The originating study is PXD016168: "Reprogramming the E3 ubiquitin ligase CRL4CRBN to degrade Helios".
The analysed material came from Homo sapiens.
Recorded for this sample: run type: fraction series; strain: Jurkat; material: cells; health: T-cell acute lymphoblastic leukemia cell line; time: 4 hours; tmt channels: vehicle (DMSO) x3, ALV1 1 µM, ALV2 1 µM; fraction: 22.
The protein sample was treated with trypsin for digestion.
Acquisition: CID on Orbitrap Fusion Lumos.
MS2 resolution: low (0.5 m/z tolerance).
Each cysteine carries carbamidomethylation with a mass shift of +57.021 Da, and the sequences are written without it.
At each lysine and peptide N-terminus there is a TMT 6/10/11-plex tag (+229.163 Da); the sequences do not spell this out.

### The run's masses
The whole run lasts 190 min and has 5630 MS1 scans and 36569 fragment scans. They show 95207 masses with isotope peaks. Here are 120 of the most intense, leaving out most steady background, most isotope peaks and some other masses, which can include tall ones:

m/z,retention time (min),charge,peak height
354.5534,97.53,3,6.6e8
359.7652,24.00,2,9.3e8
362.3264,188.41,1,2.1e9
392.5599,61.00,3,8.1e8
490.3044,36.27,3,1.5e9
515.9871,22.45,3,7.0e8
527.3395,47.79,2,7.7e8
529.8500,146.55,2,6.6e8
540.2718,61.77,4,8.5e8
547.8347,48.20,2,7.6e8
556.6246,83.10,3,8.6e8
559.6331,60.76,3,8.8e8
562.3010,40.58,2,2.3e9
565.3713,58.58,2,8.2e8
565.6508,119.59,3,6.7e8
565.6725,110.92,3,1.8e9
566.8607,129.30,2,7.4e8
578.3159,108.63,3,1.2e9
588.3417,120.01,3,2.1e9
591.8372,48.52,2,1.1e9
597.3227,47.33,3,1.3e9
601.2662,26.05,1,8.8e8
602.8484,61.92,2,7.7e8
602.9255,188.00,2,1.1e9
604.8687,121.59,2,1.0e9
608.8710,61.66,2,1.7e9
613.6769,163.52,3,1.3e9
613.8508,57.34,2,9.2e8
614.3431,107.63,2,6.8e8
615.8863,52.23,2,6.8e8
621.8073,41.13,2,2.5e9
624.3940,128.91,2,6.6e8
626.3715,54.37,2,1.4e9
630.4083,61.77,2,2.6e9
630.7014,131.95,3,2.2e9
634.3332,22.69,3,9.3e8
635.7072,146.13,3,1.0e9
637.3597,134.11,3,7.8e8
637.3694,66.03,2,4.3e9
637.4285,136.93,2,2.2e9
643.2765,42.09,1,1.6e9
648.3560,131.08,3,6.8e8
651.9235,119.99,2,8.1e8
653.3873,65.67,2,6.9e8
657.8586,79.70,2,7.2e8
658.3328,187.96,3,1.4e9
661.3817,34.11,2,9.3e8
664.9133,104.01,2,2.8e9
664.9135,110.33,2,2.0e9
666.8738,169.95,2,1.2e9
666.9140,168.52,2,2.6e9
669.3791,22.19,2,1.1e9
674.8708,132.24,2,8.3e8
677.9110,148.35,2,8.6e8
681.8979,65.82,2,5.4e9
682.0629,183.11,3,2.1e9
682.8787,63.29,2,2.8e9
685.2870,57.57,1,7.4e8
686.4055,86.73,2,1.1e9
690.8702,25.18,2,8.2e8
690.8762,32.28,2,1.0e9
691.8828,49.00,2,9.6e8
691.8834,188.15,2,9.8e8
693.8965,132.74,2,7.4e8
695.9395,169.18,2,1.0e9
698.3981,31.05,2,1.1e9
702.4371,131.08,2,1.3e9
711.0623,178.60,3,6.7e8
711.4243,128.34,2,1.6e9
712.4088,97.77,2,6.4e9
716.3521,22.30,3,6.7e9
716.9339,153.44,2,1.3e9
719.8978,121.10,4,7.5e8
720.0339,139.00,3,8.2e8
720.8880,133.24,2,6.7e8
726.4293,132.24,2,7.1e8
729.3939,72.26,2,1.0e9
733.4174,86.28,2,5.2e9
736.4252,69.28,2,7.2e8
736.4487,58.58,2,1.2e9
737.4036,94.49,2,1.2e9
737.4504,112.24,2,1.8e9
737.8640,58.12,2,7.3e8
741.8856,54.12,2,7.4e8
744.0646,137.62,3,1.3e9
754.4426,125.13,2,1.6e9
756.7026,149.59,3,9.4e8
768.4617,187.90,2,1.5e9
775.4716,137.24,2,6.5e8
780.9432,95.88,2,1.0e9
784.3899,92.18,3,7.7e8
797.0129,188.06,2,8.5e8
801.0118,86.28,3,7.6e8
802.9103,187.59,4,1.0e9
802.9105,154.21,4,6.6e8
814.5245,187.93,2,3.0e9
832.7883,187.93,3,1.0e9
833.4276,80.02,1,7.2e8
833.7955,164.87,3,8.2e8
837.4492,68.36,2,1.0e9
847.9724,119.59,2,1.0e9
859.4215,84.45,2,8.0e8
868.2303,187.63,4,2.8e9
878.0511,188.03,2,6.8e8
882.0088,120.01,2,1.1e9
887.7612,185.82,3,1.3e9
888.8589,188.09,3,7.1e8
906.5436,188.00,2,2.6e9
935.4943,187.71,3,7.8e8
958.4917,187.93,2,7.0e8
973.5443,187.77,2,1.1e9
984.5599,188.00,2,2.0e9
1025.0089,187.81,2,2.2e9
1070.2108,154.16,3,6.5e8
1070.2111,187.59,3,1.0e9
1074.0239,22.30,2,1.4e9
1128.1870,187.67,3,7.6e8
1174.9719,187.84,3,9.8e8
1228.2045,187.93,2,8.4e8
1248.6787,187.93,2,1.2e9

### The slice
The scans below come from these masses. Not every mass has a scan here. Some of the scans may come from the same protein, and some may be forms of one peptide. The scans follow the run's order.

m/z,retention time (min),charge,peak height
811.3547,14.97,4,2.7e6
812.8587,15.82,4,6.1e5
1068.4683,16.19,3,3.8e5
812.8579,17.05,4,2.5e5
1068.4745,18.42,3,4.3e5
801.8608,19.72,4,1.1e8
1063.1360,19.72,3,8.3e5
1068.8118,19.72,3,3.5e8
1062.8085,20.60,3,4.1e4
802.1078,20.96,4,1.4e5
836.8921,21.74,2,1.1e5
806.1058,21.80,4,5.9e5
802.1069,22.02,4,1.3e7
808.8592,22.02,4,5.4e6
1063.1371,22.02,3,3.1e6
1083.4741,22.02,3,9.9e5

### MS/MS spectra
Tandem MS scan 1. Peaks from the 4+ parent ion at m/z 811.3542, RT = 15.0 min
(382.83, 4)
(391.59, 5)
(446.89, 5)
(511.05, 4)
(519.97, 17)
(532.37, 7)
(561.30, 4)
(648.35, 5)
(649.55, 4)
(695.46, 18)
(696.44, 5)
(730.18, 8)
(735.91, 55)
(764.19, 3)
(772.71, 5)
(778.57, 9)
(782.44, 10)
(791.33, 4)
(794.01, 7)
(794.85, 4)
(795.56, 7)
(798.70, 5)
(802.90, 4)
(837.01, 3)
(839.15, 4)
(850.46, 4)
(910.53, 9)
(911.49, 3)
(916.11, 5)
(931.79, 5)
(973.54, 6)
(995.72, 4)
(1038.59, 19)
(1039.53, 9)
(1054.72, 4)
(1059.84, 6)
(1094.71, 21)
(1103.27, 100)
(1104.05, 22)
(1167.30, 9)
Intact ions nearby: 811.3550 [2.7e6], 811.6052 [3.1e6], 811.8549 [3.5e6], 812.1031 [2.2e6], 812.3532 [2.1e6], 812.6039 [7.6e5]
Fragment annotation: {"b7 2+": 519.97, "b3": 532.37, "y6": 561.30, "y7": 648.35, "b4": 695.46, "b4 isotope": 696.44, "b5": 782.44, "b6": 910.53, "y17 2+": 916.11, "b7": 1038.59, "b7 isotope": 1039.53, "y19 2+": 1054.72, "y20 2+": 1103.27, "y21 2+": 1167.30}
Matches:
1. QSSYSQQPYNNQGQQQNM[+15.9949]ESSGSQGGR and a sodium ion in place of a proton (+21.982 Da), position not fixed by the fragments	low, 40%

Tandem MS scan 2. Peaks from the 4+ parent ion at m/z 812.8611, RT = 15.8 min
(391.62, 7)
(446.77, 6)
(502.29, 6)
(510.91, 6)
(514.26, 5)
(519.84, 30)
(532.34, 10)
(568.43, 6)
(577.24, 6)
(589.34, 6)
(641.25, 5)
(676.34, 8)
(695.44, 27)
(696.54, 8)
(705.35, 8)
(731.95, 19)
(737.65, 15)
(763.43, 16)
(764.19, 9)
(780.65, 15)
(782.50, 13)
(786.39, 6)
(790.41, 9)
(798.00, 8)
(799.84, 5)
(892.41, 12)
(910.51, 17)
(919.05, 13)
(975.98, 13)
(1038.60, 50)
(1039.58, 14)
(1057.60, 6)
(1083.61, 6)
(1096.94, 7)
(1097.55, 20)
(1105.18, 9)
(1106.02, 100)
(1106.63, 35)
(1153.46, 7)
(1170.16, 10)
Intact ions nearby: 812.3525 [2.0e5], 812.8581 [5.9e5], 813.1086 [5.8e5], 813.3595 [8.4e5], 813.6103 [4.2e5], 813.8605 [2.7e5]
Fragment annotation: {"y9 2+": 446.77, "b7 2+": 519.84, "y5 or b3": 532.34, "y11 2+": 577.24, "y6": 589.34, "y12 2+": 641.25, "y7": 676.34, "b4": 695.44, "b4 isotope": 696.54, "y13 2+": 705.35, "y8": 763.43, "b5": 782.50, "y15 2+": 798.00, "y9": 892.41, "b6": 910.51, "y17 2+": 919.05, "y18 2+": 975.98, "b7": 1038.60, "y19 2+": 1057.60, "y20 2+": 1106.02, "y11": 1153.46, "y21 2+ or b18-H2O 2+": 1170.16}
Matches:
1. QSSYSQQPYNNQGQQQNM[+15.9949]ESSGS[+27.9949]QGGR	low, 55%
2. QSSYSQQPYNNQGQQQNM[+15.9949]ESS[+27.9949]GSQGGR	very low, 20%
The site of the modification is ambiguous.

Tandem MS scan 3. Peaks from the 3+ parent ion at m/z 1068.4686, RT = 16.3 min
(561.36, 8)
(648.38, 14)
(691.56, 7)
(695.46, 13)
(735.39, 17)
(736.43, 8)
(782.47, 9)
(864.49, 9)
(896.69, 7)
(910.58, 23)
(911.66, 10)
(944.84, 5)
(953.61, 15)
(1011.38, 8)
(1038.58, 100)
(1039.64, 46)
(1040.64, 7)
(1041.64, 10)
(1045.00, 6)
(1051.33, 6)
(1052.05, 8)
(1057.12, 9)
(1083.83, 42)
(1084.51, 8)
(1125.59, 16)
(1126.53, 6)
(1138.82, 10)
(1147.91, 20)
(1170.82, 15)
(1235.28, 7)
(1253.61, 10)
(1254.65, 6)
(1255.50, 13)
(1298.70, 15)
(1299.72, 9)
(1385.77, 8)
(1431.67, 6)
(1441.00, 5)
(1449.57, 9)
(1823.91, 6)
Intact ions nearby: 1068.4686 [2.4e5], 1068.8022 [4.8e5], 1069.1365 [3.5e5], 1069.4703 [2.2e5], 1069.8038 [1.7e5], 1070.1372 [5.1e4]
Fragment annotation: {"y6": 561.36, "y7": 648.38, "y13 2+": 691.56, "b4": 695.46, "y8": 735.39, "y8 isotope": 736.43, "b5": 782.47, "y9": 864.49, "y17 2+": 896.69, "b6": 910.58, "b6 isotope": 911.66, "y18 2+": 953.61, "y10": 1011.38, "b7": 1038.58, "b7 isotope": 1039.64, "y20 2+": 1083.83, "y11": 1125.59, "y11 isotope": 1126.53, "y21-H2O 2+": 1138.82, "y21 2+": 1147.91, "b18 2+": 1170.82, "b19 2+": 1235.28, "y12": 1253.61, "y12 isotope": 1254.65, "y23 2+": 1255.50, "b9": 1298.70, "b9 isotope": 1299.72}
Matches:
1. QSSYSQQPYNN[-17.0265]QGQQQNM[+15.9949]ESSGSQGGR	very low, 30%
2. QSSYSQQPYN[-17.0265]NQGQQQNM[+15.9949]ESSGSQGGR	very low, 25%
3. QSSYSQQPYNNQGQ[-17.0265]QQNM[+15.9949]ESSGSQGGR	very low, 5%
4. QSSYSQQPYNNQ[-17.0265]GQQQNM[+15.9949]ESSGSQGGR	very low, 5%
The site of the modification is ambiguous.

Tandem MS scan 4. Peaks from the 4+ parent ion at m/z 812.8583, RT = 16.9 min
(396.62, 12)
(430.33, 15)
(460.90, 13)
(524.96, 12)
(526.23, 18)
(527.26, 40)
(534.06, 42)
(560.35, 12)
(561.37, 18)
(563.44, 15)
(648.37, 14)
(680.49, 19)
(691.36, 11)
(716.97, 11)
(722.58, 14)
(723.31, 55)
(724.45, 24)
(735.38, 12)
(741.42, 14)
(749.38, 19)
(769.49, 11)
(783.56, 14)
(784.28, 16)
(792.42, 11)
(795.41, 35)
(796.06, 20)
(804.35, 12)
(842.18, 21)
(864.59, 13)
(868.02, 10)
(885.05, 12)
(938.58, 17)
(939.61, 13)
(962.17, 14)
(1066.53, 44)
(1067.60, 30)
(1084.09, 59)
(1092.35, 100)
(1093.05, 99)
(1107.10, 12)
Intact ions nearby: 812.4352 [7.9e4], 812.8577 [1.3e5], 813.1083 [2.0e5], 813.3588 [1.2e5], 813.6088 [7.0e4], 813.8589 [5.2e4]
Fragment annotation: {"b3": 560.35, "y6": 561.37, "y11 2+": 563.44, "y7": 648.37, "y13 2+": 691.36, "b4": 723.31, "b4 isotope": 724.45, "y8": 735.38, "y15 2+": 784.28, "b5-H2O": 792.42, "b6": 938.58, "y18 2+": 962.17, "b7": 1066.53, "b7 isotope": 1067.60, "y20 2+": 1092.35}
Matches:
1. QS[+27.9949]SYSQQPYNNQGQQQNM[+15.9949]ESSGSQGGR	very low, 20%
2. QSS[+27.9949]YSQQPYNNQGQQQNM[+15.9949]ESSGSQGGR	very low, 20%
The site of the modification is ambiguous.

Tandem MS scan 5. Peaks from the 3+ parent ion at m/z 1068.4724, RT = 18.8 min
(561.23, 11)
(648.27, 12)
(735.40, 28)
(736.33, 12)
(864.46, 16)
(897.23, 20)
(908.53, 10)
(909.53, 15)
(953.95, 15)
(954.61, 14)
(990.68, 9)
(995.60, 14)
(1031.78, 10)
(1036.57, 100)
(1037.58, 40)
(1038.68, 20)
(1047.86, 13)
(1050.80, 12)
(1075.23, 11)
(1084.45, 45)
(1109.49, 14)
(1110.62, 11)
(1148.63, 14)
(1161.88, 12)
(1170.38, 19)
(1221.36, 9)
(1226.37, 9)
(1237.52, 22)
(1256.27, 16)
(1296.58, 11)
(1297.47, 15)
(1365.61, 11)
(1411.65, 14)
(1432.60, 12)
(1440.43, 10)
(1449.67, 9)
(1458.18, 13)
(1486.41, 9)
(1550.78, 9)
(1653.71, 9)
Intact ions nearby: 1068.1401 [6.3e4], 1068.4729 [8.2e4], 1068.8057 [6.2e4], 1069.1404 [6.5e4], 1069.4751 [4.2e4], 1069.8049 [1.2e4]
Fragment annotation: {"y6": 561.23, "y7": 648.27, "y8": 735.40, "y8 isotope": 736.33, "y9": 864.46, "b18 2+": 1170.38, "b19-H2O 2+": 1226.37, "b24 2+": 1458.18}
Matches:
1. QSSYSQQPYNNQGQQQN[-17.0265]M[+15.9949]ESSGSQGGR	very low, 10%
2. QSSYSQQPYN[-17.0265]NQGQQQNM[+15.9949]ESSGSQGGR	very low, 10%
3. QSSYSQQPYNN[-17.0265]QGQQQNM[+15.9949]ESSGSQGGR	very low, 10%
The site of the modification is ambiguous.

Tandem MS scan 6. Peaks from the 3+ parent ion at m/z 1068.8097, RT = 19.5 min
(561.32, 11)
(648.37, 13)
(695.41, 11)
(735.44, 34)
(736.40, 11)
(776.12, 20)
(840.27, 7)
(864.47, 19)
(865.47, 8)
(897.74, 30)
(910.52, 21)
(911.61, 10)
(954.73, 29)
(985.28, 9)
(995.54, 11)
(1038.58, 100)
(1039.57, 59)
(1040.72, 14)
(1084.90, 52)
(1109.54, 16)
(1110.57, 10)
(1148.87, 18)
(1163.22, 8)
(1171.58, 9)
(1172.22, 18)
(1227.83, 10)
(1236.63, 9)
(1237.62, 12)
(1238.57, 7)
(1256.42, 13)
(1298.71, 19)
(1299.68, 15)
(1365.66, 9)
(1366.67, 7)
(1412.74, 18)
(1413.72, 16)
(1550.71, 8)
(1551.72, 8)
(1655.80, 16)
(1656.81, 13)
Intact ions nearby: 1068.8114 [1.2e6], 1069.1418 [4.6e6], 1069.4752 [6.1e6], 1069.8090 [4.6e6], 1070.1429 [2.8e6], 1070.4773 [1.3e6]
Fragment annotation: {"y6": 561.32, "y7": 648.37, "b4": 695.41, "y8": 735.44, "y8 isotope": 736.40, "y15 2+": 776.12, "y16 2+": 840.27, "y9": 864.47, "y9 isotope": 865.47, "b6": 910.52, "b6 isotope": 911.61, "y10": 995.54, "b7": 1038.58, "b7 isotope": 1039.57, "y11": 1109.54, "y11 isotope": 1110.57, "y12": 1237.62, "y12 isotope": 1238.57, "b9": 1298.71, "b9 isotope": 1299.68, "y13": 1365.66, "y13 isotope": 1366.67, "b10": 1412.74, "b10 isotope": 1413.72, "y15": 1550.71, "y15 isotope": 1551.72}
Matches:
1. QSSYSQQPYNNQGQQQNMESSGSQGGR	high, 99%

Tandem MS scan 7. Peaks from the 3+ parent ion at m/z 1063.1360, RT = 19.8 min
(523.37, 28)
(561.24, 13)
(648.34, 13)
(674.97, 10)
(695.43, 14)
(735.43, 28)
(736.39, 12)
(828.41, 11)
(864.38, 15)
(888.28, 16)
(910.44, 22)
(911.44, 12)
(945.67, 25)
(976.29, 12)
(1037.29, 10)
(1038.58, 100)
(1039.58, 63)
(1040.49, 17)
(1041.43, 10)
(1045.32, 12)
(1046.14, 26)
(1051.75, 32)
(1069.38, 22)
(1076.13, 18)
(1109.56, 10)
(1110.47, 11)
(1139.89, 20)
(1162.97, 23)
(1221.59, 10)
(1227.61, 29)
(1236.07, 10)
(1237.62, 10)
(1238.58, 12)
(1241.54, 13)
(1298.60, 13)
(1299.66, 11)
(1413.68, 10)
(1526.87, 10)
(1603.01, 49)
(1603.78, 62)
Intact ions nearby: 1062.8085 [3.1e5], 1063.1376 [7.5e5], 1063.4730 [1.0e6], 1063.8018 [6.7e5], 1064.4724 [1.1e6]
Fragment annotation: {"y6": 561.24, "y7": 648.34, "b4": 695.43, "y8": 735.43, "y8 isotope": 736.39, "y9": 864.38, "y17 2+": 888.28, "b6": 910.44, "b6 isotope": 911.44, "y18 2+": 945.67, "b15 2+": 976.29, "b7": 1038.58, "b7 isotope": 1039.58, "y11": 1109.56, "y21 2+": 1139.89, "b18 2+": 1162.97, "y12": 1237.62, "b9": 1298.60, "b9 isotope": 1299.66}
Matches:
1. QSSYSQQPYNN[-17.0265]QGQQQNMESSGSQGGR	very low, 25%
2. QSSYSQQPYN[-17.0265]NQGQQQNMESSGSQGGR	very low, 20%
3. QSSYSQQPYNNQGQ[-17.0265]QQNMESSGSQGGR	very low, 10%
4. QSSYSQQPYNNQ[-17.0265]GQQQNMESSGSQGGR	very low, 10%
The site of the modification is ambiguous.

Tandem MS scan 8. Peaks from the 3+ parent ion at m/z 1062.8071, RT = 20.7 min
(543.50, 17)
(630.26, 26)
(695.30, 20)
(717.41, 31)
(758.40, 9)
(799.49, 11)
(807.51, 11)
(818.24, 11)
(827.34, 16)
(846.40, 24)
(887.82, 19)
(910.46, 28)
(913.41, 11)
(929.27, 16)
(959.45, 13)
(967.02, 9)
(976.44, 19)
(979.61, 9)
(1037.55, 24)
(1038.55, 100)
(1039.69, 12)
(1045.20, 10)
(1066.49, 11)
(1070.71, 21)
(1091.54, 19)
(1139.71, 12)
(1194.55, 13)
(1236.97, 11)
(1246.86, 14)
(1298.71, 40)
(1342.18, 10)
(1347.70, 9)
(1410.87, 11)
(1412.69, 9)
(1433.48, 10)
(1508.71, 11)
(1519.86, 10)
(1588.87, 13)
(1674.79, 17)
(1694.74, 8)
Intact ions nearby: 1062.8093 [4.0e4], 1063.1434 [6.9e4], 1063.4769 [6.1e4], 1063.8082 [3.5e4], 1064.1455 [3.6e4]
Fragment annotation: {"y7": 630.26, "b4": 695.30, "y8": 717.41, "y9": 846.40, "y17 2+": 887.82, "b6": 910.46, "y10-H2O": 959.45, "b7": 1038.55, "b7 isotope": 1039.69, "y11": 1091.54, "y23 2+": 1246.86, "b9": 1298.71, "b22-H2O 2+": 1342.18, "y13": 1347.70, "b10": 1412.69, "b11-H2O": 1508.71}
Matches:
1. QSSYSQQPYNNQGQQQNMESSGS[-18.0106]QGGR	very low, 15%
2. QSSYSQQPYNNQGQQQNMESS[-18.0106]GSQGGR	very low, 15%
The site of the modification is ambiguous.

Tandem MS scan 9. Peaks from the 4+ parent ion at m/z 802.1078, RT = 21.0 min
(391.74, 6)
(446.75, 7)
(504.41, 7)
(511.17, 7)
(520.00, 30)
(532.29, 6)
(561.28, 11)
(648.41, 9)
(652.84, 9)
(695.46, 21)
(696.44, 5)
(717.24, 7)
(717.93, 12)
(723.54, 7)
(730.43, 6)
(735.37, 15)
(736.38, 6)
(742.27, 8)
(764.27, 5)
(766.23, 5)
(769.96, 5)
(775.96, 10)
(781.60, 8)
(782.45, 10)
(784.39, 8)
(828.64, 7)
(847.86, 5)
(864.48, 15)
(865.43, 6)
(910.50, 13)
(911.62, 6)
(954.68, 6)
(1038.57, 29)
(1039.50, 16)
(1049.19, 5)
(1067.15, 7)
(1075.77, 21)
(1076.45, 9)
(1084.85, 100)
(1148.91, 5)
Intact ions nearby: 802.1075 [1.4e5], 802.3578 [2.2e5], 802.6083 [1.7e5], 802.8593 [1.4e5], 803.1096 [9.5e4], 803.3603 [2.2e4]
Fragment annotation: {"b7 2+": 520.00, "b3": 532.29, "y6": 561.28, "y7": 648.41, "b4": 695.46, "b4 isotope": 696.44, "y8": 735.37, "y8 isotope": 736.38, "y15 2+": 775.96, "b5": 782.45, "y9": 864.48, "y9 isotope": 865.43, "b6": 910.50, "b6 isotope": 911.62, "y18 2+": 954.68, "b7": 1038.57, "b7 isotope": 1039.50, "b16 2+": 1049.19, "y20 2+": 1084.85}
Matches:
1. QSSYSQQPYNN[+0.9840]QGQQQNMESSGSQGGR	very low, 15%
2. QSSYSQQPYN[+0.9840]NQGQQQNMESSGSQGGR	very low, 10%
The site of the modification is ambiguous.

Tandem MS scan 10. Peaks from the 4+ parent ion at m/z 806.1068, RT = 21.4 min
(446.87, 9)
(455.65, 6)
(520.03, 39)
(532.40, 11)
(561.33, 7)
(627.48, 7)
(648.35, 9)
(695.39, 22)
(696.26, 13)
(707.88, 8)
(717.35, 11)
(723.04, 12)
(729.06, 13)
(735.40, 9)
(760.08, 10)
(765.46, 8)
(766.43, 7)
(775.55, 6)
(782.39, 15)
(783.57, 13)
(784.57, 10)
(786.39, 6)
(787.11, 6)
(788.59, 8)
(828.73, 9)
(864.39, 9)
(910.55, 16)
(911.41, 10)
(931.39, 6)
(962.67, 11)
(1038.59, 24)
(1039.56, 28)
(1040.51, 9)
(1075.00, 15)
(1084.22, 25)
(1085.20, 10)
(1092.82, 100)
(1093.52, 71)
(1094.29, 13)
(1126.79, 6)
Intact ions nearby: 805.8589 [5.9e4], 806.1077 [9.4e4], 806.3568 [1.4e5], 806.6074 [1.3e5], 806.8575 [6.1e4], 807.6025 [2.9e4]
Fragment annotation: {"b7 2+": 520.03, "b3": 532.40, "y6": 561.33, "y12 2+": 627.48, "y7": 648.35, "b4": 695.39, "b4 isotope": 696.26, "y8-H2O": 717.35, "y8": 735.40, "b5-NH3": 765.46, "b5": 782.39, "y9": 864.39, "b6": 910.55, "b6 isotope": 911.41, "y18 2+": 962.67, "b7": 1038.59, "y20 2+": 1092.82}
Matches:
1. QSSYSQQPYN[+0.9840]NQGQQQNM[+15.9949]ESSGSQGGR	very low, 20%
2. QSSYSQQPYNN[+0.9840]QGQQQNM[+15.9949]ESSGSQGGR	very low, 15%
3. QSSYSQQPYNNQGQQQN[+0.9840]M[+15.9949]ESSGSQGGR	very low, 10%
4. QSSYSQQPYNNQ[+0.9840]GQQQNM[+15.9949]ESSGSQGGR	very low, 10%
The site of the modification is ambiguous.

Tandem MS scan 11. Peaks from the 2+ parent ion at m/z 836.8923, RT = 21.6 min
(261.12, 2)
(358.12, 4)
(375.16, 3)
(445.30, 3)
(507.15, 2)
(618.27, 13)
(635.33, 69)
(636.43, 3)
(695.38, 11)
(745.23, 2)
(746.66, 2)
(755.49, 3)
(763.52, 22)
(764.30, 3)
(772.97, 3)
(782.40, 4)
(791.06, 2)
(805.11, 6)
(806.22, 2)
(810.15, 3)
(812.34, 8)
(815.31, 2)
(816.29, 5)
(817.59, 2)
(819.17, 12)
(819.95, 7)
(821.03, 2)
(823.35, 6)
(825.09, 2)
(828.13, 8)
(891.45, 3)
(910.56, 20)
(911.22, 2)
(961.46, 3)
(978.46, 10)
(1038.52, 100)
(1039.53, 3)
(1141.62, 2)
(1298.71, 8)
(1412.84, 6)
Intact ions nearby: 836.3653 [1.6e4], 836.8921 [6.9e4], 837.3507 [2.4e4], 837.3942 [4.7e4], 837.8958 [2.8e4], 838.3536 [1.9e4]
Against scan 6, this peptide measures about 1531.64 Da lighter. Shared peaks include that scan's b4, b6, b7, b9 and b10.
Fragment annotation: {"y2": 261.12, "y3": 375.16, "b2": 445.30, "y5-NH3": 618.27, "y5": 635.33, "y5 isotope": 636.43, "b4": 695.38, "y6": 763.52, "b5": 782.40, "p-H2O 2+": 828.13, "y7": 891.45, "b6": 910.56, "y8-NH3": 961.46, "y8": 978.46, "b7": 1038.52, "b7 isotope": 1039.53, "y9": 1141.62, "b9": 1298.71, "b10": 1412.84}
Matches:
1. QSSYSQQPYNNQ	high, 99%

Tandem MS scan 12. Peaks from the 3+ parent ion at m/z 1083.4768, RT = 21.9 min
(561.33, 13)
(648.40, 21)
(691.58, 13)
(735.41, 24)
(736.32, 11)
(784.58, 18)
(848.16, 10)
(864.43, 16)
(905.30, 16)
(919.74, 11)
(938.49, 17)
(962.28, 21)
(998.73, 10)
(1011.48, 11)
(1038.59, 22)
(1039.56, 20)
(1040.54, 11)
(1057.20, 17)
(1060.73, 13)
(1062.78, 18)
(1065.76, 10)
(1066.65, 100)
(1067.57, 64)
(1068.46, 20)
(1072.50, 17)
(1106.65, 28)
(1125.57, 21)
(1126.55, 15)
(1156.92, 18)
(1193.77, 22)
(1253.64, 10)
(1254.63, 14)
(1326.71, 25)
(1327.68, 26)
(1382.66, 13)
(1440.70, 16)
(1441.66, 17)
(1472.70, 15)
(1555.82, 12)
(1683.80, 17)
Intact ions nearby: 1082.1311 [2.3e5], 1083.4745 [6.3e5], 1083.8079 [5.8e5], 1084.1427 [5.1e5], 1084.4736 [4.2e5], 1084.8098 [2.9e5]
Fragment annotation: {"y6": 561.33, "y7": 648.40, "y13 2+": 691.58, "y8": 735.41, "y8 isotope": 736.32, "y16 2+": 848.16, "y9": 864.43, "y17 2+": 905.30, "b6": 938.49, "y18 2+": 962.28, "b15 2+": 998.73, "y10": 1011.48, "a7": 1038.59, "b16 2+": 1062.78, "b7": 1066.65, "b7 isotope": 1067.57, "y11": 1125.57, "y11 isotope": 1126.55, "y12": 1253.64, "y23-H2O 2+": 1254.63, "b9": 1326.71, "b10": 1440.70, "b10 isotope": 1441.66}
Matches:
1. QS[+27.9949]SYSQQPYNNQGQQQNM[+15.9949]ESSGSQGGR	very low, 30%
2. QSS[+27.9949]YSQQPYNNQGQQQNM[+15.9949]ESSGSQGGR	very low, 30%
3. QSSYS[+27.9949]QQPYNNQGQQQNM[+15.9949]ESSGSQGGR	very low, 30%
The site of the modification is ambiguous.

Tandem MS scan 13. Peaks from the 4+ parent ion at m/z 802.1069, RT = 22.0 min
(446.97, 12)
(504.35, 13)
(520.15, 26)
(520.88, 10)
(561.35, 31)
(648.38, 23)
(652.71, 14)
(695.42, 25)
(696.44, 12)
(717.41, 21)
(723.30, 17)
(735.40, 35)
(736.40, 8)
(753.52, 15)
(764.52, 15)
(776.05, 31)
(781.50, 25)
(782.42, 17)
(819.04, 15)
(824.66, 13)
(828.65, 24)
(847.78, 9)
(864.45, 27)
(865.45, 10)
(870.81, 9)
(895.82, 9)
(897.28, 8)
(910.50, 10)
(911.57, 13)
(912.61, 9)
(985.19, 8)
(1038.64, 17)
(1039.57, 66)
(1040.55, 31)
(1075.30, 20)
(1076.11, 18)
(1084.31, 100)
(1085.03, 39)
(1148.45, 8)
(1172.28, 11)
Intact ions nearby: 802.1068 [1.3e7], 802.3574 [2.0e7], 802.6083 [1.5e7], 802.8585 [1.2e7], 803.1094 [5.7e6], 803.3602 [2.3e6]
Fragment annotation: {"y5": 504.35, "y6": 561.35, "y7": 648.38, "b4": 695.42, "b4 isotope": 696.44, "y8-H2O": 717.41, "y8": 735.40, "y8 isotope": 736.40, "b5-H2O or b11 2+": 764.52, "y15 2+": 776.05, "y9": 864.45, "y9 isotope": 865.45, "b6": 910.50, "b15 2+": 985.19, "b7": 1038.64, "y20 2+": 1084.31, "y21 2+": 1148.45}
Matches:
1. QSSYSQQPYNN[+0.9840]QGQQQNMESSGSQGGR	very low, 25%
2. QSSYSQQ[+0.9840]PYNNQGQQQNMESSGSQGGR	very low, 20%
3. QSSYSQQPYN[+0.9840]NQGQQQNMESSGSQGGR	very low, 10%
4. QSSYSQ[+0.9840]QPYNNQGQQQNMESSGSQGGR	very low, 10%
The site of the modification is ambiguous.

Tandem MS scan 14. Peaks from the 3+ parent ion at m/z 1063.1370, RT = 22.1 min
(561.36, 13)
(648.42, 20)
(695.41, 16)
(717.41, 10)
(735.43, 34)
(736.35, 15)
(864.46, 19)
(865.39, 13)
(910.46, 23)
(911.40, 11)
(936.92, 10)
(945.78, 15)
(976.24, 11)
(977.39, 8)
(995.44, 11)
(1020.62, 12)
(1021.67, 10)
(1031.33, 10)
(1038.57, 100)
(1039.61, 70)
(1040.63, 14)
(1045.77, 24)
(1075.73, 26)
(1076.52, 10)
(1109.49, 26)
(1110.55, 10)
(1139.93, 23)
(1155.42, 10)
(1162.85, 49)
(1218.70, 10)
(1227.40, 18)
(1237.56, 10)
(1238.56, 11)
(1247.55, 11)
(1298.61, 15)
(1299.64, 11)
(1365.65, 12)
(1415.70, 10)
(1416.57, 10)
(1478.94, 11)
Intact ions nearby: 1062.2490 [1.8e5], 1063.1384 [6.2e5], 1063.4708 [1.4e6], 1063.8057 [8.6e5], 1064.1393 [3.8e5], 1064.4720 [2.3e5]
Fragment annotation: {"y6": 561.36, "y7": 648.42, "b4": 695.41, "y8-H2O": 717.41, "y8": 735.43, "y8 isotope": 736.35, "y9": 864.46, "y9 isotope": 865.39, "b6": 910.46, "b6 isotope": 911.40, "y18 2+": 945.78, "b15 2+": 976.24, "y10": 995.44, "b7-H2O": 1020.62, "b7-H2O isotope": 1021.67, "b7": 1038.57, "b7 isotope": 1039.61, "y20 2+": 1075.73, "y11": 1109.49, "y11 isotope": 1110.55, "y21 2+": 1139.93, "b18 2+": 1162.85, "b19 2+": 1227.40, "y12": 1237.56, "b9": 1298.61, "b9 isotope": 1299.64, "y13": 1365.65, "y26 2+": 1415.70, "b25 2+": 1478.94}
Matches:
1. QSSYSQQPYNN[-17.0265]QGQQQNMESSGSQGGR	very low, 30%
2. QSSYSQQPYN[-17.0265]NQGQQQNMESSGSQGGR	very low, 30%
3. QSSYSQQPYNNQGQ[-17.0265]QQNMESSGSQGGR	very low, 5%
4. QSSYSQQPYNNQ[-17.0265]GQQQNMESSGSQGGR	very low, 5%
The site of the modification is ambiguous.

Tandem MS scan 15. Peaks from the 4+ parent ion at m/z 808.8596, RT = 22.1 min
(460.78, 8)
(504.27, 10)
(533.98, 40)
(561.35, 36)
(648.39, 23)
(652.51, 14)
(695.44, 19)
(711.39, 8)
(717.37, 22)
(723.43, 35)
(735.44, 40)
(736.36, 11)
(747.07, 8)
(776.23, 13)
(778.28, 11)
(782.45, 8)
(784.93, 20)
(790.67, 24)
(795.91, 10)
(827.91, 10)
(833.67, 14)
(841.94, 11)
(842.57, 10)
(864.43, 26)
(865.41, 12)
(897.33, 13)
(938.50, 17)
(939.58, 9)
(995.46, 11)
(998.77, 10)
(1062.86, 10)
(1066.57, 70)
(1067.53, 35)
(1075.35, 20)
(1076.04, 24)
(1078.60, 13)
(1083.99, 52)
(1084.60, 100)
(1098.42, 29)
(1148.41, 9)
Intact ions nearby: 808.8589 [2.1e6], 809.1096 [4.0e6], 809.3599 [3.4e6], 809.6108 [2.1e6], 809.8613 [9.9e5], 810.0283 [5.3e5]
Fragment annotation: {"b6-H2O 2+": 460.78, "y5": 504.27, "b7 2+": 533.98, "y6": 561.35, "y7": 648.39, "a4": 695.44, "y8-H2O": 717.37, "b4": 723.43, "y8": 735.44, "y8 isotope": 736.36, "y15 2+": 776.23, "a5": 782.45, "y9": 864.43, "y9 isotope": 865.41, "b6": 938.50, "b6 isotope": 939.58, "y10": 995.46, "b15 2+": 998.77, "b16 2+": 1062.86, "b7": 1066.57, "b7 isotope": 1067.53, "y20 2+": 1083.99}
Matches:
1. QS[+27.9949]SYSQQPYNNQGQQQNMESSGSQGGR	very low, 10%
2. QSS[+27.9949]YSQQPYNNQGQQQNMESSGSQGGR	very low, 10%
3. QSSYS[+27.9949]QQPYNNQGQQQNMESSGSQGGR	very low, 10%
The site of the modification is ambiguous.

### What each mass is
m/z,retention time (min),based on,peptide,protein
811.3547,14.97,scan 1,QSSYSQQPYNNQGQQQNM[+15.9949]ESSGSQGGR with a sodium ion in place of a proton (+21.982 Da); the site is not settled (only a guess),"TAF15, if the peptide is right"
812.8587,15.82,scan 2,QSSYSQQPYNNQGQQQNM[+15.9949]ESSGS[+27.9949]QGGR (uncertain),"TAF15, if the peptide is right"
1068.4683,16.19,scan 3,QSSYSQQPYNN[-17.0265]QGQQQNM[+15.9949]ESSGSQGGR (only a guess),"TAF15, if the peptide is right"
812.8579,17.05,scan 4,QS[+27.9949]SYSQQPYNNQGQQQNM[+15.9949]ESSGSQGGR (only a guess),"TAF15, if the peptide is right"
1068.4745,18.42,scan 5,QSSYSQQPYNNQGQQQN[-17.0265]M[+15.9949]ESSGSQGGR (only a guess),"TAF15, if the peptide is right"
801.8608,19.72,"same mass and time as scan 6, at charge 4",QSSYSQQPYNNQGQQQNMESSGSQGGR,TAF15
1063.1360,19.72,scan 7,QSSYSQQPYNN[-17.0265]QGQQQNMESSGSQGGR (only a guess),"TAF15, if the peptide is right"
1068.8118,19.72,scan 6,QSSYSQQPYNNQGQQQNMESSGSQGGR,TAF15
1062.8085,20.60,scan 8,QSSYSQQPYNNQGQQQNMESSGS[-18.0106]QGGR (only a guess),"TAF15, if the peptide is right"
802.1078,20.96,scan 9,QSSYSQQPYNN[+0.9840]QGQQQNMESSGSQGGR (only a guess),"TAF15, if the peptide is right"
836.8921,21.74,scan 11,QSSYSQQPYNNQ,TAF15
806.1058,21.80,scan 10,QSSYSQQPYN[+0.9840]NQGQQQNM[+15.9949]ESSGSQGGR (only a guess),"TAF15, if the peptide is right"
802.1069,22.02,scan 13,QSSYSQQPYNN[+0.9840]QGQQQNMESSGSQGGR (only a guess),"TAF15, if the peptide is right"
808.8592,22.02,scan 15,QS[+27.9949]SYSQQPYNNQGQQQNMESSGSQGGR (only a guess),"TAF15, if the peptide is right"
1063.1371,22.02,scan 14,QSSYSQQPYNN[-17.0265]QGQQQNMESSGSQGGR (only a guess),"TAF15, if the peptide is right"
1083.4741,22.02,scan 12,QS[+27.9949]SYSQQPYNNQGQQQNM[+15.9949]ESSGSQGGR (site uncertain),TAF15

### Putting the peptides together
- Scans 6, 11 and 12: 2 peptides of TATA-binding protein-associated factor 2N (TAF15, Q92804). These scans cover residues 75-101 of its 592 residues. Scans 1, 2, 3, 4, 5, 7, 8, 9, 10, 13, 14 and 15 may belong here too.